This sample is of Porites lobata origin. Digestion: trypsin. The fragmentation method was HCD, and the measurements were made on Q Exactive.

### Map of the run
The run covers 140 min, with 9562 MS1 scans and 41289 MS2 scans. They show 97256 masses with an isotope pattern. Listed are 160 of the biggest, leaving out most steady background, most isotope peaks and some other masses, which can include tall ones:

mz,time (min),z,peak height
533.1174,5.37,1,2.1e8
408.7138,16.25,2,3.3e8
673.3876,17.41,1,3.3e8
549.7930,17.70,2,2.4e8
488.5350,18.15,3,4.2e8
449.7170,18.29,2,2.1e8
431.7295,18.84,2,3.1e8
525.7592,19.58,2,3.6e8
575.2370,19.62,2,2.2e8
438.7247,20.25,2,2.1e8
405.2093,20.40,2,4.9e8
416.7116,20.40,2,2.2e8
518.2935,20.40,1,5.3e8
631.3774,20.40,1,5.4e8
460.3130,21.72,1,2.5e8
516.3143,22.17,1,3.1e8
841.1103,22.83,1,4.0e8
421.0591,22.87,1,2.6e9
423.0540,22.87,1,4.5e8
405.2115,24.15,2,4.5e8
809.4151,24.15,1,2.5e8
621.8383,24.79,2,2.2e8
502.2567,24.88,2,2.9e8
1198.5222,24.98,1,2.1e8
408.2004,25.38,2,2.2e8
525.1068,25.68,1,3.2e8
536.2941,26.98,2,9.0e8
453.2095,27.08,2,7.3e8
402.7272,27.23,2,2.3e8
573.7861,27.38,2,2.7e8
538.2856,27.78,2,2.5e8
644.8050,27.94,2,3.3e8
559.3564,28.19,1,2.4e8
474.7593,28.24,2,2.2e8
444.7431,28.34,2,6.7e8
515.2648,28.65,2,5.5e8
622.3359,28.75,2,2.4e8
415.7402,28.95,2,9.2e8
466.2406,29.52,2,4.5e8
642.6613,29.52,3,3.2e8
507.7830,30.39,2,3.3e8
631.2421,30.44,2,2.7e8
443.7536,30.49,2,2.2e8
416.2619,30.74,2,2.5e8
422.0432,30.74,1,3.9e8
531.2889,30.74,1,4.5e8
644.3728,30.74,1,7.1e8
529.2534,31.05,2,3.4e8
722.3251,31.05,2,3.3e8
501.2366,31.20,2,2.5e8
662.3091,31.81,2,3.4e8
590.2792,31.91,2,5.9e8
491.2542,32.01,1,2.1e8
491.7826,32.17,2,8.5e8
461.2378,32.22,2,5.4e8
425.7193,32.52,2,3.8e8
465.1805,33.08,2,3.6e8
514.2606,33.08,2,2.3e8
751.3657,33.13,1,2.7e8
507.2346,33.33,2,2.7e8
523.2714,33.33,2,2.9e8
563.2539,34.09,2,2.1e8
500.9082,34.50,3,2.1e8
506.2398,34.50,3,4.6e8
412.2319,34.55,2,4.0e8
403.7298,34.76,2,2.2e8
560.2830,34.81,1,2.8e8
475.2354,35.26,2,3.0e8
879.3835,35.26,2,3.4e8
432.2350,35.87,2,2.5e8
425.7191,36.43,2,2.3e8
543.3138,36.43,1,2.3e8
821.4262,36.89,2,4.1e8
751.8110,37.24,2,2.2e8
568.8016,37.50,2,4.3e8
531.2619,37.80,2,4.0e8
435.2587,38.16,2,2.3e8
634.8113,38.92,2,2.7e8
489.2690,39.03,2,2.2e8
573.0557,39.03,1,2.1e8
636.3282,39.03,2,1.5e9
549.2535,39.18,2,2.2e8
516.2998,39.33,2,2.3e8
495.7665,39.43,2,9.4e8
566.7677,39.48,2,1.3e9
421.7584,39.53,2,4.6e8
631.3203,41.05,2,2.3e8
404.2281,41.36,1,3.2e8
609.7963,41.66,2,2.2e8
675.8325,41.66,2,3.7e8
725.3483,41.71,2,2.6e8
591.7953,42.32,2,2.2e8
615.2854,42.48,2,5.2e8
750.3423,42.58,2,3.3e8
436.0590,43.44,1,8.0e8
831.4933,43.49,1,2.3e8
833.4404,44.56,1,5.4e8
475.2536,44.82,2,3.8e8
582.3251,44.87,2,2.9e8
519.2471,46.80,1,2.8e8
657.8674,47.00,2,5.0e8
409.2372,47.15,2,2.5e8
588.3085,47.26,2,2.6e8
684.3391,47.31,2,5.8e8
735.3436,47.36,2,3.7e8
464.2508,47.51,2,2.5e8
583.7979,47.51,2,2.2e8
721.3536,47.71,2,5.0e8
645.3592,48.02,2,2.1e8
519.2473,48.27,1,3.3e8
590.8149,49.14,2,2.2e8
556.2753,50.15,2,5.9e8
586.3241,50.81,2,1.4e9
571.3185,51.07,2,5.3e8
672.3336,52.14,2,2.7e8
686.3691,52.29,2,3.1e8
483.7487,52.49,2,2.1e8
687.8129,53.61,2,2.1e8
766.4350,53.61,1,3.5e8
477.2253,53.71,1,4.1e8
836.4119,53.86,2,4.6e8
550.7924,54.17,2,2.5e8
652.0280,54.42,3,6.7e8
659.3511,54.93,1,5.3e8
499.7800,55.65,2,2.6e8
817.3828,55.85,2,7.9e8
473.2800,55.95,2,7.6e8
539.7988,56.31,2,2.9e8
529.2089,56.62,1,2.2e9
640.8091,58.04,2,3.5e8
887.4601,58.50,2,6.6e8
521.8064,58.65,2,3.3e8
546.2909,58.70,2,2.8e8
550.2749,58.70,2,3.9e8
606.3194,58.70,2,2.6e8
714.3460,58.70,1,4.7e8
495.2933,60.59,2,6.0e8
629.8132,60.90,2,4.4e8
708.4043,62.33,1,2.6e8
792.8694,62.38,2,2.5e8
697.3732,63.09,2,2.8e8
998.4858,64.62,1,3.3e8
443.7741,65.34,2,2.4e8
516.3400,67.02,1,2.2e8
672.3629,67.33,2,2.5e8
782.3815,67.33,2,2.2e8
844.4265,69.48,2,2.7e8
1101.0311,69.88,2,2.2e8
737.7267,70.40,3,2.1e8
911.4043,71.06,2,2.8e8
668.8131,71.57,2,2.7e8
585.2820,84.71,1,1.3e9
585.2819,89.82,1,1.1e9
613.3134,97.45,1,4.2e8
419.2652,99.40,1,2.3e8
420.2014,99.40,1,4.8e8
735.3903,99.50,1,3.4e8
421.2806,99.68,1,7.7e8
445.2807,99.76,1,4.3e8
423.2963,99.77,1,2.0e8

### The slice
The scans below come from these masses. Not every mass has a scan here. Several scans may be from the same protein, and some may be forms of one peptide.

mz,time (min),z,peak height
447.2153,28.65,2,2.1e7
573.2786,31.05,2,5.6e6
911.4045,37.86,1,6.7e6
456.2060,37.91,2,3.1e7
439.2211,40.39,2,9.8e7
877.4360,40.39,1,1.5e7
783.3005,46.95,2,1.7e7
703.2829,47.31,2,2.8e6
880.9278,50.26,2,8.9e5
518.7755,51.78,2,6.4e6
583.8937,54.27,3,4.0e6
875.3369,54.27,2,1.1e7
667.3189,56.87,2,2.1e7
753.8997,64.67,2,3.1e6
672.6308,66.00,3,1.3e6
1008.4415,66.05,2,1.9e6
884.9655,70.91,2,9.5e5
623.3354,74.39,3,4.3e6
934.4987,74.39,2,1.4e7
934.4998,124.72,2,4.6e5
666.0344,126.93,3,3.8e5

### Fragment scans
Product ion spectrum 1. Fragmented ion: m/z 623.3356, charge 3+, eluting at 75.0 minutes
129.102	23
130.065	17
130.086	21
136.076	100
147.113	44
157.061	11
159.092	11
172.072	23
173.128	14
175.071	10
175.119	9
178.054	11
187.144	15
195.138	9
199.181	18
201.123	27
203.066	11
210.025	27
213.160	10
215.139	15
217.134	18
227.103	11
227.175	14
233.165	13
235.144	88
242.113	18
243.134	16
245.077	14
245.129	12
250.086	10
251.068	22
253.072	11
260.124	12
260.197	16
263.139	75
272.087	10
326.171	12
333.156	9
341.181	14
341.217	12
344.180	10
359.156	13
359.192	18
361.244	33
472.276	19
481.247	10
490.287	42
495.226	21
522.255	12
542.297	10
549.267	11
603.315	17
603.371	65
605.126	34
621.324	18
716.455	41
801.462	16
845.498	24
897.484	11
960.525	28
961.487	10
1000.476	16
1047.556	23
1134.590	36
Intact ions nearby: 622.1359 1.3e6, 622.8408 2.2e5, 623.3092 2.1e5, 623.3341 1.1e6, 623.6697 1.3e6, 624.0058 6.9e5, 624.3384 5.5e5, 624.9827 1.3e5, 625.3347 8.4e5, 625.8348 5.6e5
Rank 1: VYVTSALSSDELLETIK
Chance of being right: 0.99
Not ruled out: n/a
Protein: Copper transport protein ATOX1 (PLOB_00018420, A0ABN8RBJ4)
Fragment assignments: y1-H2O at 129.102; y1-NH3 at 130.086; Y immonium at 136.076; y1 at 147.113; internal SS-H2O at 157.061; internal VT-CO at 173.128; internal SS at 175.071; internal TI-CO at 187.144; internal LL-CO at 199.181; internal VT at 201.123; internal SD at 203.066; internal TI at 215.139; internal LL at 227.175; a2 at 235.144; internal TSA-H2O at 242.113; internal EL at 243.134; internal DE at 245.077; b2-H2O at 245.129; internal TSA at 260.124; y2 at 260.197; b2 at 263.139; internal LET-H2O at 326.171; internal LET at 344.180; internal VTSA at 359.192; y3 at 361.244; y4-H2O at 472.276; y4 at 490.287; b6-H2O at 603.315; y5 at 603.371; b6 at 621.324; y6 at 716.455; y7 at 845.498; y8 at 960.525; y9 at 1047.556; y10 at 1134.590

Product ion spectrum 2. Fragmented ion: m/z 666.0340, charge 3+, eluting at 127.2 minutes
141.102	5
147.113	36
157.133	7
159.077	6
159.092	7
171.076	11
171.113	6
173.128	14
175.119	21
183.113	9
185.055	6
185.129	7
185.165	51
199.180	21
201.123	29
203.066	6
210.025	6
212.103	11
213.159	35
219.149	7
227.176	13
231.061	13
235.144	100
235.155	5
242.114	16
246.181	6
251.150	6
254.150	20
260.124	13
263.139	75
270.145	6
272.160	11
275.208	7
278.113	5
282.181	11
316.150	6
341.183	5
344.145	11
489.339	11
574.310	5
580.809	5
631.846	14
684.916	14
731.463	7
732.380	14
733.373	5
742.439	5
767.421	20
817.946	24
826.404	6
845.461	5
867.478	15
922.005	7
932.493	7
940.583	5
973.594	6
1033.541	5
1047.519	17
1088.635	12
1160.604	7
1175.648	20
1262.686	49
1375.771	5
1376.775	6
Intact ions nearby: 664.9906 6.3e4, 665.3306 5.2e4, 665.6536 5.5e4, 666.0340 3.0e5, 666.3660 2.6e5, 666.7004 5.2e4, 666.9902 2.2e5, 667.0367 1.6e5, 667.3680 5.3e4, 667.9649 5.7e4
Against scan 1, this peptide measures about 128.10 Da heavier. Recurring here: that scan's b2 and y1. Shifted by that mass: that scan's y3 to 489.339 (y4 here), y5 to 731.463 (y6 here), y7 to 973.594 (y8 here), y9 to 1175.648 (y10 here), y10 to 1262.686 (y11 here).
Rank 1: VYVTSALSSDELLETIKK
Chance of being right: 0.99
Not ruled out: n/a
Protein: Copper transport protein ATOX1 (PLOB_00018420, A0ABN8RBJ4)
Fragment assignments: y1 at 147.113; internal AL-CO at 157.133; internal SA at 159.077; internal VT-CO at 173.128; internal VT-H2O at 183.113; internal SD-H2O at 185.055; internal AL at 185.129; internal LL-CO at 199.180; internal VT at 201.123; internal SD at 203.066; internal LL at 227.176; a2 at 235.144; internal TSA-H2O at 242.114; internal SAL-H2O at 254.150; internal TSA at 260.124; b2 at 263.139; internal SAL at 272.160; y2 at 275.208; y4 at 489.339; y11^2+ at 631.846; y6 at 731.463; y14^2+ at 767.421; y15^2+ at 817.946; y16^2+ at 867.478; y8 at 973.594; y10 at 1175.648; y11 at 1262.686; y12 at 1375.771; y12 13C at 1376.775

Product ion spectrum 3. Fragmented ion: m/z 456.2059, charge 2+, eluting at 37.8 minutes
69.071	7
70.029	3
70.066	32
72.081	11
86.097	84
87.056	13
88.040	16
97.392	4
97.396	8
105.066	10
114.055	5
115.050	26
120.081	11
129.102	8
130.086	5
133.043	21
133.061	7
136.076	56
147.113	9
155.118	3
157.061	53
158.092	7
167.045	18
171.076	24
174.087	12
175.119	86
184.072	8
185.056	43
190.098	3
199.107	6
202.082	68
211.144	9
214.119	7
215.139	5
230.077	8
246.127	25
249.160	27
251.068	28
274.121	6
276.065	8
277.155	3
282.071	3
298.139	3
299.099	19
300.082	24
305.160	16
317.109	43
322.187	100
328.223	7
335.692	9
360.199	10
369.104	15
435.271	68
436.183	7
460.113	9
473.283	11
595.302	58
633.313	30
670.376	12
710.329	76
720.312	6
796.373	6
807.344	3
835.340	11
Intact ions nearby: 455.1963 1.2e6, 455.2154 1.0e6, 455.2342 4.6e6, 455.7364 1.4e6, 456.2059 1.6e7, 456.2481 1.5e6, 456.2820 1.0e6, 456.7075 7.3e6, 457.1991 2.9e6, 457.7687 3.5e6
Rank 1: SNDC[+57.0215]IFR
Chance of being right: 0.99
Not ruled out: n/a
Protein: Uncharacterized protein (PLOB_00023468, A0ABN8NSU5)
Fragment assignments: L/I immonium at 86.097; N immonium at 87.056; D immonium at 88.040; F immonium at 120.081; C(cam) immonium at 133.043; y1-NH3 at 158.092; a2 at 174.087; y1 at 175.119; b2-H2O at 184.072; b2-NH3 at 185.056; b2 at 202.082; internal ND at 230.077; internal C[+57.0215]I-CO at 246.127; internal C[+57.0215]I at 274.121; internal DC[+57.0215] at 276.065; b3-H2O at 299.099; b3-NH3 at 300.082; y2-NH3 at 305.160; b3 at 317.109; y2 at 322.187; y3 at 435.271; b4-NH3 at 460.113; y4 at 595.302; y5 at 710.329; y6-NH3 at 807.344

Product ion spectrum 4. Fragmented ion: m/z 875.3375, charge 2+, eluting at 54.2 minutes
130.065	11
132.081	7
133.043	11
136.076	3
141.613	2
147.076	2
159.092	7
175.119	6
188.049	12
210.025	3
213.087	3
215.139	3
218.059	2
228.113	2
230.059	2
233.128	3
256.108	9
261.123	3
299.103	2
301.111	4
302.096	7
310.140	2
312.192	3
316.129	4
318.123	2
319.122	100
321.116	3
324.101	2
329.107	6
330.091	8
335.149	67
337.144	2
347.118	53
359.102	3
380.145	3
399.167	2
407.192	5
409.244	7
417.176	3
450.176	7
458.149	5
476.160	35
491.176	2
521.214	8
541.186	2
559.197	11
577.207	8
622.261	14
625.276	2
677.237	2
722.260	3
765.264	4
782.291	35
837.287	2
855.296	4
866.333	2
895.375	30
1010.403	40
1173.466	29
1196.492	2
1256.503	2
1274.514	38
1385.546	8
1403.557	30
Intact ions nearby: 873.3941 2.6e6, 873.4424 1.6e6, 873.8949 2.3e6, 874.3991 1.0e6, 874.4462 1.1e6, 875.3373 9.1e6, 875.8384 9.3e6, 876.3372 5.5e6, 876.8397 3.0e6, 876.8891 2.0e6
Rank 1: C[+57.0215]WETYDIC[+57.0215]TADC[+57.0215]R
Chance of being right: 0.99
Not ruled out: n/a
Protein: Uncharacterized protein (PLOB_00023468, A0ABN8NSU5)
Fragment assignments: a1 at 133.043; Y immonium at 136.076; W immonium at 159.092; y1 at 175.119; internal WE at 316.129; y2-NH3 at 318.123; a2 at 319.122; b2-H2O at 329.107; y2 at 335.149; b2 at 347.118; internal TYD at 380.145; internal WET-H2O at 399.167; internal WET at 417.176; y3 at 450.176; b3-H2O at 458.149; b3 at 476.160; y4 at 521.214; b4-H2O at 559.197; b4 at 577.207; y5 at 622.261; b5-H2O at 722.260; y6-NH3 at 765.264; y6 at 782.291; b6-H2O at 837.287; b6 at 855.296; precursor-H2O^2+ at 866.333; y7 at 895.375; y8 at 1010.403; y9 at 1173.466; y10-H2O at 1256.503; y10 at 1274.514; y11-H2O at 1385.546; y11 at 1403.557

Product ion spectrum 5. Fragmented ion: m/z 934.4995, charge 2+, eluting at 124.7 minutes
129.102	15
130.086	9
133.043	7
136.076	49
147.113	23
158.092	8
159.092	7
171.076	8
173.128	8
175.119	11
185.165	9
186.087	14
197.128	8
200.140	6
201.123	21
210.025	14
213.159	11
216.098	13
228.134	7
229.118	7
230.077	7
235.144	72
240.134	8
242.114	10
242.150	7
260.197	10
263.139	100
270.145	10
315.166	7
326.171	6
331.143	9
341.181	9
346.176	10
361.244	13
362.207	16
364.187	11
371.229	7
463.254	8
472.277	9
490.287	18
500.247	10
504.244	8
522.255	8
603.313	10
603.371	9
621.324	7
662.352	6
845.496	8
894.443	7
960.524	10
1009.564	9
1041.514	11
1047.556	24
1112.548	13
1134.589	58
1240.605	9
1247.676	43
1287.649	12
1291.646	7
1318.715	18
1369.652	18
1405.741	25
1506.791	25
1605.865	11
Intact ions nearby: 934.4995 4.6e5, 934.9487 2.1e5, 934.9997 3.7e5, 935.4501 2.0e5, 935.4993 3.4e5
The same neutral mass as scan 1, at another charge, but 50 min later. Recurring here: scan 1's y2, y3, y4, y5, y7, y8, y9 and y10.
Rank 1: VYVTSALSSDELLETIK
Chance of being right: 0.99
Not ruled out: n/a
Protein: Copper transport protein ATOX1 (PLOB_00018420, A0ABN8RBJ4)
Fragment assignments: y1-H2O at 129.102; y1-NH3 at 130.086; Y immonium at 136.076; y1 at 147.113; internal VT-CO at 173.128; internal VT at 201.123; a2 at 235.144; y2 at 260.197; b2 at 263.139; internal YVT-H2O at 346.176; y3 at 361.244; b3 at 362.207; internal YVT at 364.187; b4 at 463.254; y4-H2O at 472.277; y4 at 490.287; b6-H2O at 603.313; y5 at 603.371; b6 at 621.324; y7 at 845.496; y8 at 960.524; y9 at 1047.556; y10 at 1134.589; y11 at 1247.676; y12 at 1318.715; y13 at 1405.741; y14 at 1506.791; y15 at 1605.865

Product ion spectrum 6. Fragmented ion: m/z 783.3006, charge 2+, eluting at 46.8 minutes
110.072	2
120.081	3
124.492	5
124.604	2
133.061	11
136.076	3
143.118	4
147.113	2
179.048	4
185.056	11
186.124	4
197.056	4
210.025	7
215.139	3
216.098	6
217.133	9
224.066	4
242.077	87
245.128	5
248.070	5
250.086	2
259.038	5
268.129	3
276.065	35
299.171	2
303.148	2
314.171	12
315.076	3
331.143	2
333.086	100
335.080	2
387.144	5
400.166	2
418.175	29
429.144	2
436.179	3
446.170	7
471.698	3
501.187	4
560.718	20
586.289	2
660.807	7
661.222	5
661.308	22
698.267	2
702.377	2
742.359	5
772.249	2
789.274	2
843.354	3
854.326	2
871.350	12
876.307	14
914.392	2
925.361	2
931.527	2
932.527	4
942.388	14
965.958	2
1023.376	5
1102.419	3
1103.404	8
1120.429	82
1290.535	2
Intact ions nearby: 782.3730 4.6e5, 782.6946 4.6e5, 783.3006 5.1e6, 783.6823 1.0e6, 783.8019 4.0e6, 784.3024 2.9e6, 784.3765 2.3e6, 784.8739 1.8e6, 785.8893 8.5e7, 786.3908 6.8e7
Rank 1: DC[+57.0215]GIPFSQC[+57.0215]NHAC[+57.0215]
Chance of being right: 0.99
Not ruled out: n/a
Protein: Uncharacterized protein (PLOB_00023468, A0ABN8NSU5)
Fragment assignments: H immonium at 110.072; F immonium at 120.081; y1 at 179.048; internal SQ at 216.098; internal PF-CO at 217.133; internal PF at 245.128; a2 at 248.070; y2 at 250.086; b2 at 276.065; b3-H2O at 315.076; internal C[+57.0215]GI at 331.143; b3 at 333.086; y3 at 387.144; a4 at 418.175; b4 at 446.170; y4 at 501.187; y9^2+ at 560.718; y5 at 661.222; y6-NH3 at 772.249; y6 at 789.274; y7 at 876.307; y8 at 1023.376; y9-H2O at 1102.419; y9-NH3 at 1103.404; y9 at 1120.429; y11 at 1290.535

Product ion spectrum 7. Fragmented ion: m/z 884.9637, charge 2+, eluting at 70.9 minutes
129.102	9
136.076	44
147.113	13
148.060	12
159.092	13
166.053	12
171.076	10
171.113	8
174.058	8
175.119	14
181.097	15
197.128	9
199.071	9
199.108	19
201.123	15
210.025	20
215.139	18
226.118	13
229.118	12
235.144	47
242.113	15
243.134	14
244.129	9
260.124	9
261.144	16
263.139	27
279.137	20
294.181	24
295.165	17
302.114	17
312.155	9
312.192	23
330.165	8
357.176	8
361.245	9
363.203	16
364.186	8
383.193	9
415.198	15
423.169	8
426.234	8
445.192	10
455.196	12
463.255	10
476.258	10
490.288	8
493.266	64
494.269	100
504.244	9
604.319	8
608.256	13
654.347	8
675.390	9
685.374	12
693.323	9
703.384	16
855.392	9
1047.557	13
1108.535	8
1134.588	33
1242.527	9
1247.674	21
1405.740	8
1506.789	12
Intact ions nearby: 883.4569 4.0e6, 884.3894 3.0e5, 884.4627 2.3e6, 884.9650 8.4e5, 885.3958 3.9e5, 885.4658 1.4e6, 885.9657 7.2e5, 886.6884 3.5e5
Relative to scan 5, the neutral mass is about 99.07 Da lighter. Shared peaks include that scan's y1, y3, y4, y9, y10, y11, y13 and y14. Shifted by that mass: that scan's b3 to 263.139 (b2 here), b4 to 364.186 (b3 here).
Rank 1: YVTSALSSDELLETIK
Chance of being right: 0.99
Not ruled out: n/a
Protein: Copper transport protein ATOX1 (PLOB_00018420, A0ABN8RBJ4)
Fragment assignments: y1-H2O at 129.102; Y immonium at 136.076; y1 at 147.113; a2 at 235.144; internal TSA-H2O at 242.113; internal TSA at 260.124; b2 at 263.139; y3 at 361.245; b3 at 364.186; internal SDEL at 445.192; y4 at 490.288; b5-H2O at 504.244; y9 at 1047.557; y10 at 1134.588; y11 at 1247.674; y13 at 1405.740; y14 at 1506.789

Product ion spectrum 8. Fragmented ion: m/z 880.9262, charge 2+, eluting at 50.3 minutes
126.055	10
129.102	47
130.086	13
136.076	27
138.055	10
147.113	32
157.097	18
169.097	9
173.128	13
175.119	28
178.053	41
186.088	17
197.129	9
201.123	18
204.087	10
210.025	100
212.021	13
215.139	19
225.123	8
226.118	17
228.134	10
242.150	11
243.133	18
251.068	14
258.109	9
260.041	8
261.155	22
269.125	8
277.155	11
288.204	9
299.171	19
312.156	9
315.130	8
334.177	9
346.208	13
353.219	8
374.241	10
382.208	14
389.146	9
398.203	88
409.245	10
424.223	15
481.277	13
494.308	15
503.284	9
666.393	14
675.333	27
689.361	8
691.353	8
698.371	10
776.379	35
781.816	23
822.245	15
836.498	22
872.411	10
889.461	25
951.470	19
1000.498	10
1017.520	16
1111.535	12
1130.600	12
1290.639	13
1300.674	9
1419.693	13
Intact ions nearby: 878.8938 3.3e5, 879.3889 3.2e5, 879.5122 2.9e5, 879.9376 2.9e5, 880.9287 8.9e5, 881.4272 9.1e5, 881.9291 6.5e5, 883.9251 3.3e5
Rank 1: GVGQEC[+57.0215]LQLTGDEINK
Chance of being right: 0.99
Not ruled out: n/a
Protein: FAD dependent oxidoreductase domain-containing protein (PLOB_00027822, A0ABN8NS63)
Fragment assignments: a2 at 129.102; y1-NH3 at 130.086; y1 at 147.113; b2 at 157.097; y2 at 261.155; internal GQE at 315.130; y3 at 374.241; y4 at 503.284; y6 at 675.333; y7 at 776.379; precursor-NH3^2+ at 872.411; y8 at 889.461; y9-NH3 at 1000.498; y9 at 1017.520; y10 at 1130.600; y11 at 1290.639; y12 at 1419.693

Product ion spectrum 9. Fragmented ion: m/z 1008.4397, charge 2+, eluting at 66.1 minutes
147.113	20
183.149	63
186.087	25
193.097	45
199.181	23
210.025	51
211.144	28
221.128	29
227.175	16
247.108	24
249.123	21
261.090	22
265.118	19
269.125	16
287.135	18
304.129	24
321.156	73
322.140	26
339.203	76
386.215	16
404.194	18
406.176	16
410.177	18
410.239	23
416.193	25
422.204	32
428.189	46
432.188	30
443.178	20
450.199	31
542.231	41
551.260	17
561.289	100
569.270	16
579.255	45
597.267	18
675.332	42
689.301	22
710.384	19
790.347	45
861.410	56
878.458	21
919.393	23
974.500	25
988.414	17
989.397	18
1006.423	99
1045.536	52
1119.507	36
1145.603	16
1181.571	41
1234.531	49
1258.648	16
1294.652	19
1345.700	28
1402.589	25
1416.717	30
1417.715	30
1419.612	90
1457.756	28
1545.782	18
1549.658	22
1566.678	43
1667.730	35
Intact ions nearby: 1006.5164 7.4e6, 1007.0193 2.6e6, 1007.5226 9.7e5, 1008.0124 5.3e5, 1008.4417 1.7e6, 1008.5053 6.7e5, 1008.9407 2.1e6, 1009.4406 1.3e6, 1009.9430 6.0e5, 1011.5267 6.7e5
Rank 1: GAGYTFGQDISETFNHTNG
Chance of being right: 0.99
Not ruled out: n/a
Protein: Serine/threonine-protein phosphatase (PLOB_00016470, A0ABN8MQN2)
Fragment assignments: b3 at 186.087; internal GYT-H2O at 304.129; internal GYT at 322.140; y4-H2O at 410.177; a5 at 422.204; y4 at 428.189; b5-H2O at 432.188; b5 at 450.199; y5 at 542.231; a6 at 569.270; b6-H2O at 579.255; b6 at 597.267; y6 at 689.301; y7 at 790.347; y8 at 919.393; y9-H2O at 988.414; y9-NH3 at 989.397; y9 at 1006.423; y10 at 1119.507; y11 at 1234.531; y13-NH3 at 1402.589; y13 at 1419.612; y14-NH3 at 1549.658; y14 at 1566.678; y15 at 1667.730

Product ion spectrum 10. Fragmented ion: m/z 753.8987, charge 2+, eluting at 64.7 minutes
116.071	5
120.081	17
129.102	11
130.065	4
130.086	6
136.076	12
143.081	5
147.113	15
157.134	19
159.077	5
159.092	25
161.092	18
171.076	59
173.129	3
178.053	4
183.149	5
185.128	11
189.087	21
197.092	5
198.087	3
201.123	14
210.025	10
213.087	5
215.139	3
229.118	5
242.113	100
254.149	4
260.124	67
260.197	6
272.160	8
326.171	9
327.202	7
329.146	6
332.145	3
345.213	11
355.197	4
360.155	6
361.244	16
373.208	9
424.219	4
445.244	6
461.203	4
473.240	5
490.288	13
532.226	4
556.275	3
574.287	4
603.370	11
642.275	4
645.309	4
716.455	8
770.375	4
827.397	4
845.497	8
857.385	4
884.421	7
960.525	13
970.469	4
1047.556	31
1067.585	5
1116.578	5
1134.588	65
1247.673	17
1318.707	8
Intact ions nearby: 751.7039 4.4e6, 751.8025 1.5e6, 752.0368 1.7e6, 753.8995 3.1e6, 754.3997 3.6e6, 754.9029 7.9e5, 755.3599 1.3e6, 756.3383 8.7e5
Relative to scan 7, the neutral mass is about 262.13 Da lighter. Recurring here: scan 7's y1, y3, y4, y9, y10 and y11.
Rank 1: TSALSSDELLETIK
Chance of being right: 0.99
Not ruled out: n/a
Protein: Copper transport protein ATOX1 (PLOB_00018420, A0ABN8RBJ4)
Fragment assignments: y1-H2O at 129.102; y1-NH3 at 130.086; y1 at 147.113; internal AL-CO at 157.134; internal SA at 159.077; a2 at 161.092; b2-H2O at 171.076; internal LS-CO at 173.129; internal AL at 185.128; b2 at 189.087; internal LS at 201.123; internal TI at 215.139; b3-H2O at 242.113; internal SAL-H2O at 254.149; b3 at 260.124; y2 at 260.197; internal SAL at 272.160; a4 at 345.213; b4-H2O at 355.197; y3 at 361.244; b4 at 373.208; y4 at 490.288; y5 at 603.370; y6 at 716.455; y7 at 845.497; y8 at 960.525; y9 at 1047.556; y10-H2O at 1116.578; y10 at 1134.588; y11 at 1247.673; y12 at 1318.707

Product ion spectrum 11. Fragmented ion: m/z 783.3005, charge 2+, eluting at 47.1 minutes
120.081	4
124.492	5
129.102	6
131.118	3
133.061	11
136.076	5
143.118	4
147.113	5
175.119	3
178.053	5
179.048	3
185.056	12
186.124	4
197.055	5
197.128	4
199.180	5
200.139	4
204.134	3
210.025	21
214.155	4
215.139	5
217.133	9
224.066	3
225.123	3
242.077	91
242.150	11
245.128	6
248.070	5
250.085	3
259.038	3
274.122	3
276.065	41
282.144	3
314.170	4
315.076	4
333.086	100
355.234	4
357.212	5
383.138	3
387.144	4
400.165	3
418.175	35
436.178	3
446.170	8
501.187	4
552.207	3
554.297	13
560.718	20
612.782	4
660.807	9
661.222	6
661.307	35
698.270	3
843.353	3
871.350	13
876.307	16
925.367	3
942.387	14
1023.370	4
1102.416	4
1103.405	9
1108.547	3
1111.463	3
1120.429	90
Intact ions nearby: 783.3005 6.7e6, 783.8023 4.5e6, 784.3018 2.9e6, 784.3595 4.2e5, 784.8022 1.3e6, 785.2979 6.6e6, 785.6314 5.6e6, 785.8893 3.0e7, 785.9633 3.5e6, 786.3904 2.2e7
Same precursor as scan 6 and at about the same time. Recurring here: that scan's y2, y3, y4, y5, y7, y8, y9 and y9^2+.
Rank 1: DC[+57.0215]GIPFSQC[+57.0215]NHAC[+57.0215]
Chance of being right: 0.99
Not ruled out: n/a
Protein: Uncharacterized protein (PLOB_00023468, A0ABN8NSU5)
Fragment assignments: F immonium at 120.081; y1 at 179.048; internal PF-CO at 217.133; internal PF at 245.128; a2 at 248.070; y2 at 250.085; b2 at 276.065; b3-H2O at 315.076; b3 at 333.086; y3 at 387.144; a4 at 418.175; b4 at 446.170; y4 at 501.187; y9-NH3^2+ at 552.207; y9^2+ at 560.718; y5 at 661.222; y7 at 876.307; y8 at 1023.370; y9-H2O at 1102.416; y9-NH3 at 1103.405; y9 at 1120.429

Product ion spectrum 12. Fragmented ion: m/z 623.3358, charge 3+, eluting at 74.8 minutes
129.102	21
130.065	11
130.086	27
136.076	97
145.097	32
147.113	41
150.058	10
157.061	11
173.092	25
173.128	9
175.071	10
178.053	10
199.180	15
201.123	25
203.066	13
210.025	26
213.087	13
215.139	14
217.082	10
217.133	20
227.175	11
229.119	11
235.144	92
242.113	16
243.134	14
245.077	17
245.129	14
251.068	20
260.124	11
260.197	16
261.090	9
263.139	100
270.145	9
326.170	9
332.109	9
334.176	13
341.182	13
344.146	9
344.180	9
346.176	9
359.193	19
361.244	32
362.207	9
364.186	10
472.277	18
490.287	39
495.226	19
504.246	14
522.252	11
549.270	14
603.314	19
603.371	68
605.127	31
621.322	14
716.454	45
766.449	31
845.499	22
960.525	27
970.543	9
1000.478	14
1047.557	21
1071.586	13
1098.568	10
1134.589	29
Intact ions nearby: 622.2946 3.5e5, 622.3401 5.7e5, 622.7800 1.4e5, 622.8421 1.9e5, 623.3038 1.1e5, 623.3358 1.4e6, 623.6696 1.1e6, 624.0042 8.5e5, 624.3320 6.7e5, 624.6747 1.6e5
Same precursor as scan 1 and at about the same time. Recurring here: scan 1's y3, y4, y5, y6, y7, y8, y9 and y10.
Rank 1: VYVTSALSSDELLETIK
Chance of being right: 0.99
Not ruled out: n/a
Protein: Copper transport protein ATOX1 (PLOB_00018420, A0ABN8RBJ4)
Fragment assignments: y1-H2O at 129.102; y1-NH3 at 130.086; Y immonium at 136.076; y1 at 147.113; internal SS-H2O at 157.061; internal VT-CO at 173.128; internal SS at 175.071; internal LL-CO at 199.180; internal VT at 201.123; internal SD at 203.066; internal TI at 215.139; internal DE-CO at 217.082; internal LL at 227.175; a2 at 235.144; internal TSA-H2O at 242.113; internal EL at 243.134; internal DE at 245.077; b2-H2O at 245.129; internal TSA at 260.124; y2 at 260.197; b2 at 263.139; internal LET-H2O at 326.170; internal SDE at 332.109; internal LET at 344.180; internal YVT-H2O at 346.176; internal VTSA at 359.193; y3 at 361.244; b3 at 362.207; internal YVT at 364.186; y4-H2O at 472.277; y4 at 490.287; b6-H2O at 603.314; y5 at 603.371; b6 at 621.322; y6 at 716.454; y7 at 845.499; y8 at 960.525; y9 at 1047.557; y10 at 1134.589

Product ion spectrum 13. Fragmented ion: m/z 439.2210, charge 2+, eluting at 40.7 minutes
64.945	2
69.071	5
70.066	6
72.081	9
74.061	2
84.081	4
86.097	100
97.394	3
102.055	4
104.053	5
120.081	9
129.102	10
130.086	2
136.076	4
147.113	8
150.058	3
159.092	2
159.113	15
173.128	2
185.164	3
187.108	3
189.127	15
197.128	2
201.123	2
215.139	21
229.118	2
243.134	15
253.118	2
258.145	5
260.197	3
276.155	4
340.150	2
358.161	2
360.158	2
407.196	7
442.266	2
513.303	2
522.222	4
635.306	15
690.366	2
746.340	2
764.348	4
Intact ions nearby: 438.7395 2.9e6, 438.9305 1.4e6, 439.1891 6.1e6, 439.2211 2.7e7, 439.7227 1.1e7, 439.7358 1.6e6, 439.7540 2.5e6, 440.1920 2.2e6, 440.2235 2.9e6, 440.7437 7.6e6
Rank 1: IEIDMEK
Chance of being right: 0.99
Not ruled out: n/a
Protein: Copper transport protein ATOX1 (PLOB_00018420, A0ABN8RBJ4)
Fragment assignments: K-NH3 immonium at 84.081; L/I immonium at 86.097; E immonium at 102.055; M immonium at 104.053; y1-H2O at 129.102; y1-NH3 at 130.086; y1 at 147.113; internal ID-CO at 201.123; a2 at 215.139; internal ID at 229.118; b2 at 243.134; y2-H2O at 258.145; y2 at 276.155; internal EID-H2O at 340.150; internal EID at 358.161; internal IDM at 360.158; y3 at 407.196; y4 at 522.222; y5 at 635.306; y6-H2O at 746.340; y6 at 764.348

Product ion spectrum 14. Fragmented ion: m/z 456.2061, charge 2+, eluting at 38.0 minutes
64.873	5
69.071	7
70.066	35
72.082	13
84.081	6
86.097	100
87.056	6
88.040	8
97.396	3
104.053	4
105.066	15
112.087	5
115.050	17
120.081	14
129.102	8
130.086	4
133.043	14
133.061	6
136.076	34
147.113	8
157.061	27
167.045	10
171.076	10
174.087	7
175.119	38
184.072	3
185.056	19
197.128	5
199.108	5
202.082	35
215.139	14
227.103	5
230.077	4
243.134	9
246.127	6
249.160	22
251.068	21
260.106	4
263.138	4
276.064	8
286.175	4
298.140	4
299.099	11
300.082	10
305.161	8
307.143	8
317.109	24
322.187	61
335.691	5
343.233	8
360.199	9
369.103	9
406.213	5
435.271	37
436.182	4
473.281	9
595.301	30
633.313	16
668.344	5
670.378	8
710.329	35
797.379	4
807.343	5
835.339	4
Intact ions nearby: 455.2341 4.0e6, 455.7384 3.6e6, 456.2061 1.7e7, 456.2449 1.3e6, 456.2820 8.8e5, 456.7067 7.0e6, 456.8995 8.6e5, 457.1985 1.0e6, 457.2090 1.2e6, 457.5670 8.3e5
Same precursor as scan 3 and at about the same time. Recurring here: scan 3's b2, b3, y1, y2, y3, y4 and y5.
Rank 1: SNDC[+57.0215]IFR
Chance of being right: 0.95
Not ruled out: n/a
Protein: Uncharacterized protein (PLOB_00023468, A0ABN8NSU5)
Fragment assignments: L/I immonium at 86.097; N immonium at 87.056; D immonium at 88.040; R-NH3 immonium at 112.087; F immonium at 120.081; C(cam) immonium at 133.043; a2 at 174.087; y1 at 175.119; b2-H2O at 184.072; b2-NH3 at 185.056; b2 at 202.082; internal ND at 230.077; internal DC[+57.0215] at 276.064; b3-H2O at 299.099; b3-NH3 at 300.082; y2-NH3 at 305.161; b3 at 317.109; y2 at 322.187; y3 at 435.271; y4 at 595.301; y5 at 710.329; y6-NH3 at 807.343

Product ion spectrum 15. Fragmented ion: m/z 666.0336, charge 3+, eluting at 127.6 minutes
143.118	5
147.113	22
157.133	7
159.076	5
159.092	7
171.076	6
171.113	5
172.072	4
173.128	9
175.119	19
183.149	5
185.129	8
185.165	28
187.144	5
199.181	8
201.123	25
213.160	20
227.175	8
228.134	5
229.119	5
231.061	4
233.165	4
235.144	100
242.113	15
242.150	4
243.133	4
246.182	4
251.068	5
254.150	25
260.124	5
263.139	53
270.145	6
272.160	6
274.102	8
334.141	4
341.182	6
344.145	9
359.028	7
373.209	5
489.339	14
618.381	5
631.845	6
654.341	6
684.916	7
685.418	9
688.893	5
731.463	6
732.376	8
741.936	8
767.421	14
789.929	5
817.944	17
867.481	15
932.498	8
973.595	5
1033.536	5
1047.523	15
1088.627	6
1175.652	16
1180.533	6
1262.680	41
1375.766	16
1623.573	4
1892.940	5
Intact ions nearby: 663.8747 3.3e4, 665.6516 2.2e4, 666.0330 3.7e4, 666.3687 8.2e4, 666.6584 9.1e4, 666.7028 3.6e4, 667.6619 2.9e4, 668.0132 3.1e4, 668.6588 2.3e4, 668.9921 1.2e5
Same precursor as scan 2 and at about the same time. Recurring here: scan 2's y8, y10, y11, y11^2+, y12, y14^2+, y15^2+ and y16^2+.
Rank 1: VYVTSALSSDELLETIKK
Chance of being right: 0.99
Not ruled out: n/a
Protein: Copper transport protein ATOX1 (PLOB_00018420, A0ABN8RBJ4)
Fragment assignments: y1 at 147.113; internal AL-CO at 157.133; internal SA at 159.076; internal VT-CO at 173.128; internal AL at 185.129; internal LL-CO at 199.181; internal VT at 201.123; internal LL at 227.175; a2 at 235.144; internal TSA-H2O at 242.113; internal EL at 243.133; internal SAL-H2O at 254.150; internal TSA at 260.124; b2 at 263.139; internal SAL at 272.160; internal TSAL at 373.209; y4 at 489.339; y5 at 618.381; y11^2+ at 631.845; y6 at 731.463; y14^2+ at 767.421; y15^2+ at 817.944; y16^2+ at 867.481; y8 at 973.595; y9 at 1088.627; y10 at 1175.652; y11 at 1262.680; y12 at 1375.766

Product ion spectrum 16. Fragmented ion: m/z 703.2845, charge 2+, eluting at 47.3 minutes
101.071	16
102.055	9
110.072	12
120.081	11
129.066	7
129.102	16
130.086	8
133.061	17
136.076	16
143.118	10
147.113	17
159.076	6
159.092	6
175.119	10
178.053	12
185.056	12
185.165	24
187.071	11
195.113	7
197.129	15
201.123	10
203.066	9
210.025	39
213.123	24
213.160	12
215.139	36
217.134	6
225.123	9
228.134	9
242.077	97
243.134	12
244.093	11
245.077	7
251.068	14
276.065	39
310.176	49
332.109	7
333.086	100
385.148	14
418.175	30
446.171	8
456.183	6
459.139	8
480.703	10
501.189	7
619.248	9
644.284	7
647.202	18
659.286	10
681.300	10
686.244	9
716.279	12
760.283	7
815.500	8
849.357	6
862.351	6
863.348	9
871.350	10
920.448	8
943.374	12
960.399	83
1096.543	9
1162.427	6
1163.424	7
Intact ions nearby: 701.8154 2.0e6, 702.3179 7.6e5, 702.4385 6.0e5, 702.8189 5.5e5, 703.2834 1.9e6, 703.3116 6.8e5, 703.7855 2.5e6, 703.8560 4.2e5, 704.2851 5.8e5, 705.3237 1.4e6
Relative to scan 11, the neutral mass is about 160.03 Da lighter. The peaks in common include scan 11's b2, b3 and b4. Moved by the same mass, divided by the ion's charge: that scan's y5 to 501.189 (y4 here), y7 to 716.279 (y6 here), y8 to 863.348 (y7 here), y9 to 960.399 (y8 here), y9^2+ to 480.703 (y8^2+ here).
Rank 1: DC[+57.0215]GIPFSQC[+57.0215]NHA
Chance of being right: 0.99
Not ruled out: n/a
Protein: Uncharacterized protein (PLOB_00023468, A0ABN8NSU5)
Fragment assignments: Q immonium at 101.071; H immonium at 110.072; F immonium at 120.081; b2 at 276.065; b3 at 333.086; a4 at 418.175; b4 at 446.171; y8^2+ at 480.703; y4 at 501.189; y6 at 716.279; y7 at 863.348; y8-NH3 at 943.374; y8 at 960.399; b10-NH3 at 1162.427; b10-NH3 13C at 1163.424

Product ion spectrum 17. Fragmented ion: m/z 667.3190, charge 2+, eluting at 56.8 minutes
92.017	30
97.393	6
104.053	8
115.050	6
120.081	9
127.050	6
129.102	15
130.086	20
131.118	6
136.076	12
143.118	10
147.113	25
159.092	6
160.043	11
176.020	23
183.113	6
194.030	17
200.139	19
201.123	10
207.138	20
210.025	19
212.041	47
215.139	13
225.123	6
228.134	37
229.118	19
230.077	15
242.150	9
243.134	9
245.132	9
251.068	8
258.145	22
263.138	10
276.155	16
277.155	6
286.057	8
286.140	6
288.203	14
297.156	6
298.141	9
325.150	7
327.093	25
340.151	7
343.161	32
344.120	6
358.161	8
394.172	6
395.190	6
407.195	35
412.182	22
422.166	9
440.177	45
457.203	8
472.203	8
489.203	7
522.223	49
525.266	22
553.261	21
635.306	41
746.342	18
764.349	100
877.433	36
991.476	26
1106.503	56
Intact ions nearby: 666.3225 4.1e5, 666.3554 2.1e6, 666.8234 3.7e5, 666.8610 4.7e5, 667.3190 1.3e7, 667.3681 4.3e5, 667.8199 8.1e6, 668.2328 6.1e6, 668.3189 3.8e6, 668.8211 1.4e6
Relative to scan 13, the neutral mass is about 456.20 Da heavier. The peaks in common include that scan's y1, y2, y3, y4, y5 and y6.
Rank 1: GGIDNIEIDMEK
Chance of being right: 0.99
Not ruled out: n/a
Protein: Copper transport protein ATOX1 (PLOB_00018420, A0ABN8RBJ4)
Fragment assignments: M immonium at 104.053; b2 at 115.050; y1-H2O at 129.102; y1-NH3 at 130.086; y1 at 147.113; a3 at 200.139; internal ID-CO at 201.123; internal IE-CO at 215.139; internal IE-H2O at 225.123; b3 at 228.134; internal ID at 229.118; internal DN at 230.077; internal IE at 243.134; y2-H2O at 258.145; y2 at 276.155; internal GID at 286.140; b4-H2O at 325.150; internal EID-H2O at 340.151; b4 at 343.161; internal EID at 358.161; y3 at 407.195; b5-NH3 at 440.177; b5 at 457.203; internal DNIE at 472.203; internal EIDM at 489.203; y4 at 522.223; b6-NH3 at 553.261; y5 at 635.306; y6-H2O at 746.342; y6 at 764.349; y7 at 877.433; y8 at 991.476; y9 at 1106.503

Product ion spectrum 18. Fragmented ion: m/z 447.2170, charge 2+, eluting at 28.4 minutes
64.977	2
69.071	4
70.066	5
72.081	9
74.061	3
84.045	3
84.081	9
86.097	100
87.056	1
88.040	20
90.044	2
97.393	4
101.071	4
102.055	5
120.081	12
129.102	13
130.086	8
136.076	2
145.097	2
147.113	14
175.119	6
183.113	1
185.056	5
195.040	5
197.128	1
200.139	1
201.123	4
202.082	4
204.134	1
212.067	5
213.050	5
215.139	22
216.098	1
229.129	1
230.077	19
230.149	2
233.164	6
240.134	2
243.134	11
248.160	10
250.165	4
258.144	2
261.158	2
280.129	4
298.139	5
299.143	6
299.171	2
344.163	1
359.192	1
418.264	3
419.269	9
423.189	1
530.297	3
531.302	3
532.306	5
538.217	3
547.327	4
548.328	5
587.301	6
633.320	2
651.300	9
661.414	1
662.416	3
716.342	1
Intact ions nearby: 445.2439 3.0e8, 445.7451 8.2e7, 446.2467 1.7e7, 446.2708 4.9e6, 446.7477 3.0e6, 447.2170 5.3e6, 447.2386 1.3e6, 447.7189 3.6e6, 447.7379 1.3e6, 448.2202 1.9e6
Relative to scan 13, the neutral mass is about 15.99 Da heavier. The peaks in common include that scan's b2 and y1. Shifted by that mass: scan 13's y3 to 423.189, y4 to 538.217, y5 to 651.300.
Rank 1: IEIDM[+15.9949]EK
Chance of being right: 0.60
Not ruled out: none of these (0.40)
Protein: Copper transport protein ATOX1 (PLOB_00018420, A0ABN8RBJ4), if the peptide is right
Fragment assignments: E-H2O immonium at 84.045; K-NH3 immonium at 84.081; L/I immonium at 86.097; D immonium at 88.040; E immonium at 102.055; y1-H2O at 129.102; y1-NH3 at 130.086; y1 at 147.113; a2 at 215.139; b2 at 243.134; y2-H2O at 258.144; y3-CH4SO at 359.192; y3 at 423.189; y4 at 538.217; y5-CH4SO at 587.301; y5 at 651.300; y6-CH4SO at 716.342

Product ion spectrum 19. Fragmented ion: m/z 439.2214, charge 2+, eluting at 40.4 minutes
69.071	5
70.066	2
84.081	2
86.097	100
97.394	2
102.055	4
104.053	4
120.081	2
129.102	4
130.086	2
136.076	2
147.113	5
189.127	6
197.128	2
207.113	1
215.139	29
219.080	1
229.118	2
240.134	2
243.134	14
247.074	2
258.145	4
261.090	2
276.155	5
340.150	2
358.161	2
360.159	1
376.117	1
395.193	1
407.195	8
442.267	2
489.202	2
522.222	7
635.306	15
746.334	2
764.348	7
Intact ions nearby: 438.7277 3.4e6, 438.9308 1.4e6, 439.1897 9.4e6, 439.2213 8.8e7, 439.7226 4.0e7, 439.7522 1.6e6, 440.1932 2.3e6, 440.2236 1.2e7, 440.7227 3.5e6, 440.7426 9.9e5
Same precursor as scan 13 and at about the same time. The peaks in common include scan 13's b2, y1, y2, y3, y4, y5 and y6.
Rank 1: IEIDMEK
Chance of being right: 0.99
Not ruled out: n/a
Protein: Copper transport protein ATOX1 (PLOB_00018420, A0ABN8RBJ4)
Fragment assignments: K-NH3 immonium at 84.081; L/I immonium at 86.097; E immonium at 102.055; M immonium at 104.053; y1-H2O at 129.102; y1-NH3 at 130.086; y1 at 147.113; a2 at 215.139; internal DM-CO at 219.080; internal ID at 229.118; b2 at 243.134; internal DM at 247.074; y2-H2O at 258.145; internal ME at 261.090; y2 at 276.155; internal EID-H2O at 340.150; internal EID at 358.161; internal IDM at 360.159; internal DME at 376.117; y3 at 407.195; internal EIDM at 489.202; y4 at 522.222; y5 at 635.306; y6-H2O at 746.334; y6 at 764.348

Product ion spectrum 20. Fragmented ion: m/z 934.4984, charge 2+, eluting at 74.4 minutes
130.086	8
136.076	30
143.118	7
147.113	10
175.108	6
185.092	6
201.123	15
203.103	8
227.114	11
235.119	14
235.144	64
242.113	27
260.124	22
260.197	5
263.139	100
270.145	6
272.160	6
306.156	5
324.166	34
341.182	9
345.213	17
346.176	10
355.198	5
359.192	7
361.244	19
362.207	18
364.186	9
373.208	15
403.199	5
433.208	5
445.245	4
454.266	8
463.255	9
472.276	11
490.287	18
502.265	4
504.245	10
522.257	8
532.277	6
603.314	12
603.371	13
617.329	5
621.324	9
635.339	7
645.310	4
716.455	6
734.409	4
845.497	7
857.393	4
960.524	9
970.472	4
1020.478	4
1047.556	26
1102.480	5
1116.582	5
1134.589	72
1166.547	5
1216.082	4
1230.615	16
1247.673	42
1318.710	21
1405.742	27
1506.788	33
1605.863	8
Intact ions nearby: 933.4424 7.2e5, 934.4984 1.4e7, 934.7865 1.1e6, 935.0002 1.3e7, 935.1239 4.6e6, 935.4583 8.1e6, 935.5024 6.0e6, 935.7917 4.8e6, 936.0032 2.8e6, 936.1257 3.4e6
The same precursor as scan 5, but 50 min earlier. Shared peaks include scan 5's y8, y9, y10, y11, y12, y13, y14 and y15.
Rank 1: VYVTSALSSDELLETIK
Chance of being right: 0.99
Not ruled out: n/a
Protein: Copper transport protein ATOX1 (PLOB_00018420, A0ABN8RBJ4)
Fragment assignments: y1-NH3 at 130.086; Y immonium at 136.076; y1 at 147.113; internal VT at 201.123; a2 at 235.144; internal TSA-H2O at 242.113; internal TSA at 260.124; y2 at 260.197; b2 at 263.139; internal SAL at 272.160; internal YVT-H2O at 346.176; internal VTSA at 359.192; y3 at 361.244; b3 at 362.207; internal YVT at 364.186; internal TSAL at 373.208; b4-H2O at 445.245; b4 at 463.255; y4-H2O at 472.276; y4 at 490.287; b5-H2O at 532.277; b6-H2O at 603.314; y5 at 603.371; b6 at 621.324; y6 at 716.455; b7 at 734.409; y7 at 845.497; y8 at 960.524; y9 at 1047.556; y10-H2O at 1116.582; y10 at 1134.589; y11 at 1247.673; y12 at 1318.710; y13 at 1405.742; y14 at 1506.788; y15 at 1605.863

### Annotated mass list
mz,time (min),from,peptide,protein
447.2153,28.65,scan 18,IEIDM[+15.9949]EK (uncertain),"Copper transport protein ATOX1 (A0ABN8RBJ4), if the peptide is right"
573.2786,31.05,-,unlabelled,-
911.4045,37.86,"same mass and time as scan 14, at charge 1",SNDC[+57.0215]IFR,Uncharacterized protein (A0ABN8NSU5)
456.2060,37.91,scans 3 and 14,SNDC[+57.0215]IFR,Uncharacterized protein (A0ABN8NSU5)
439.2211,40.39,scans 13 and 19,IEIDMEK,Copper transport protein ATOX1 (A0ABN8RBJ4)
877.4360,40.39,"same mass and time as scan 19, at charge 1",IEIDMEK,Copper transport protein ATOX1 (A0ABN8RBJ4)
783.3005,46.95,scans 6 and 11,DC[+57.0215]GIPFSQC[+57.0215]NHAC[+57.0215],Uncharacterized protein (A0ABN8NSU5)
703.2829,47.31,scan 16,DC[+57.0215]GIPFSQC[+57.0215]NHA,Uncharacterized protein (A0ABN8NSU5)
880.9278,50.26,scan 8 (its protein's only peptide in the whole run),GVGQEC[+57.0215]LQLTGDEINK,FAD dependent oxidoreductase domain-containing protein (A0ABN8NS63) (rests on one peptide)
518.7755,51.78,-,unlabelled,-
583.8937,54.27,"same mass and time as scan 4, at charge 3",C[+57.0215]WETYDIC[+57.0215]TADC[+57.0215]R,Uncharacterized protein (A0ABN8NSU5)
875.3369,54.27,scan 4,C[+57.0215]WETYDIC[+57.0215]TADC[+57.0215]R,Uncharacterized protein (A0ABN8NSU5)
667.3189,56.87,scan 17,GGIDNIEIDMEK,Copper transport protein ATOX1 (A0ABN8RBJ4)
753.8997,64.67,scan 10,TSALSSDELLETIK,Copper transport protein ATOX1 (A0ABN8RBJ4)
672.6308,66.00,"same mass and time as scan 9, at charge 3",GAGYTFGQDISETFNHTNG,Serine/threonine-protein phosphatase (A0ABN8MQN2)
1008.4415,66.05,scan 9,GAGYTFGQDISETFNHTNG,Serine/threonine-protein phosphatase (A0ABN8MQN2)
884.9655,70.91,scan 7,YVTSALSSDELLETIK,Copper transport protein ATOX1 (A0ABN8RBJ4)
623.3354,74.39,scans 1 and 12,VYVTSALSSDELLETIK,Copper transport protein ATOX1 (A0ABN8RBJ4)
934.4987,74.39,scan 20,VYVTSALSSDELLETIK,Copper transport protein ATOX1 (A0ABN8RBJ4)
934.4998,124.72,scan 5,VYVTSALSSDELLETIK,Copper transport protein ATOX1 (A0ABN8RBJ4)
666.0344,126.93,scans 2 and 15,VYVTSALSSDELLETIKK,Copper transport protein ATOX1 (A0ABN8RBJ4)

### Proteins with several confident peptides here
- Scans 1, 2, 5, 7, 10, 12, 13, 15, 17, 19 and 20: 6 peptides of Copper transport protein ATOX1 (PLOB_00018420, A0ABN8RBJ4). These scans cover residues 18-29 and 32-49 of its 60 residues. Scan 18 may belong here too.
- Scans 3, 4, 6, 11, 14 and 16: 4 peptides of Uncharacterized protein (PLOB_00023468, A0ABN8NSU5). These scans cover residues 50-82 of its 140 residues.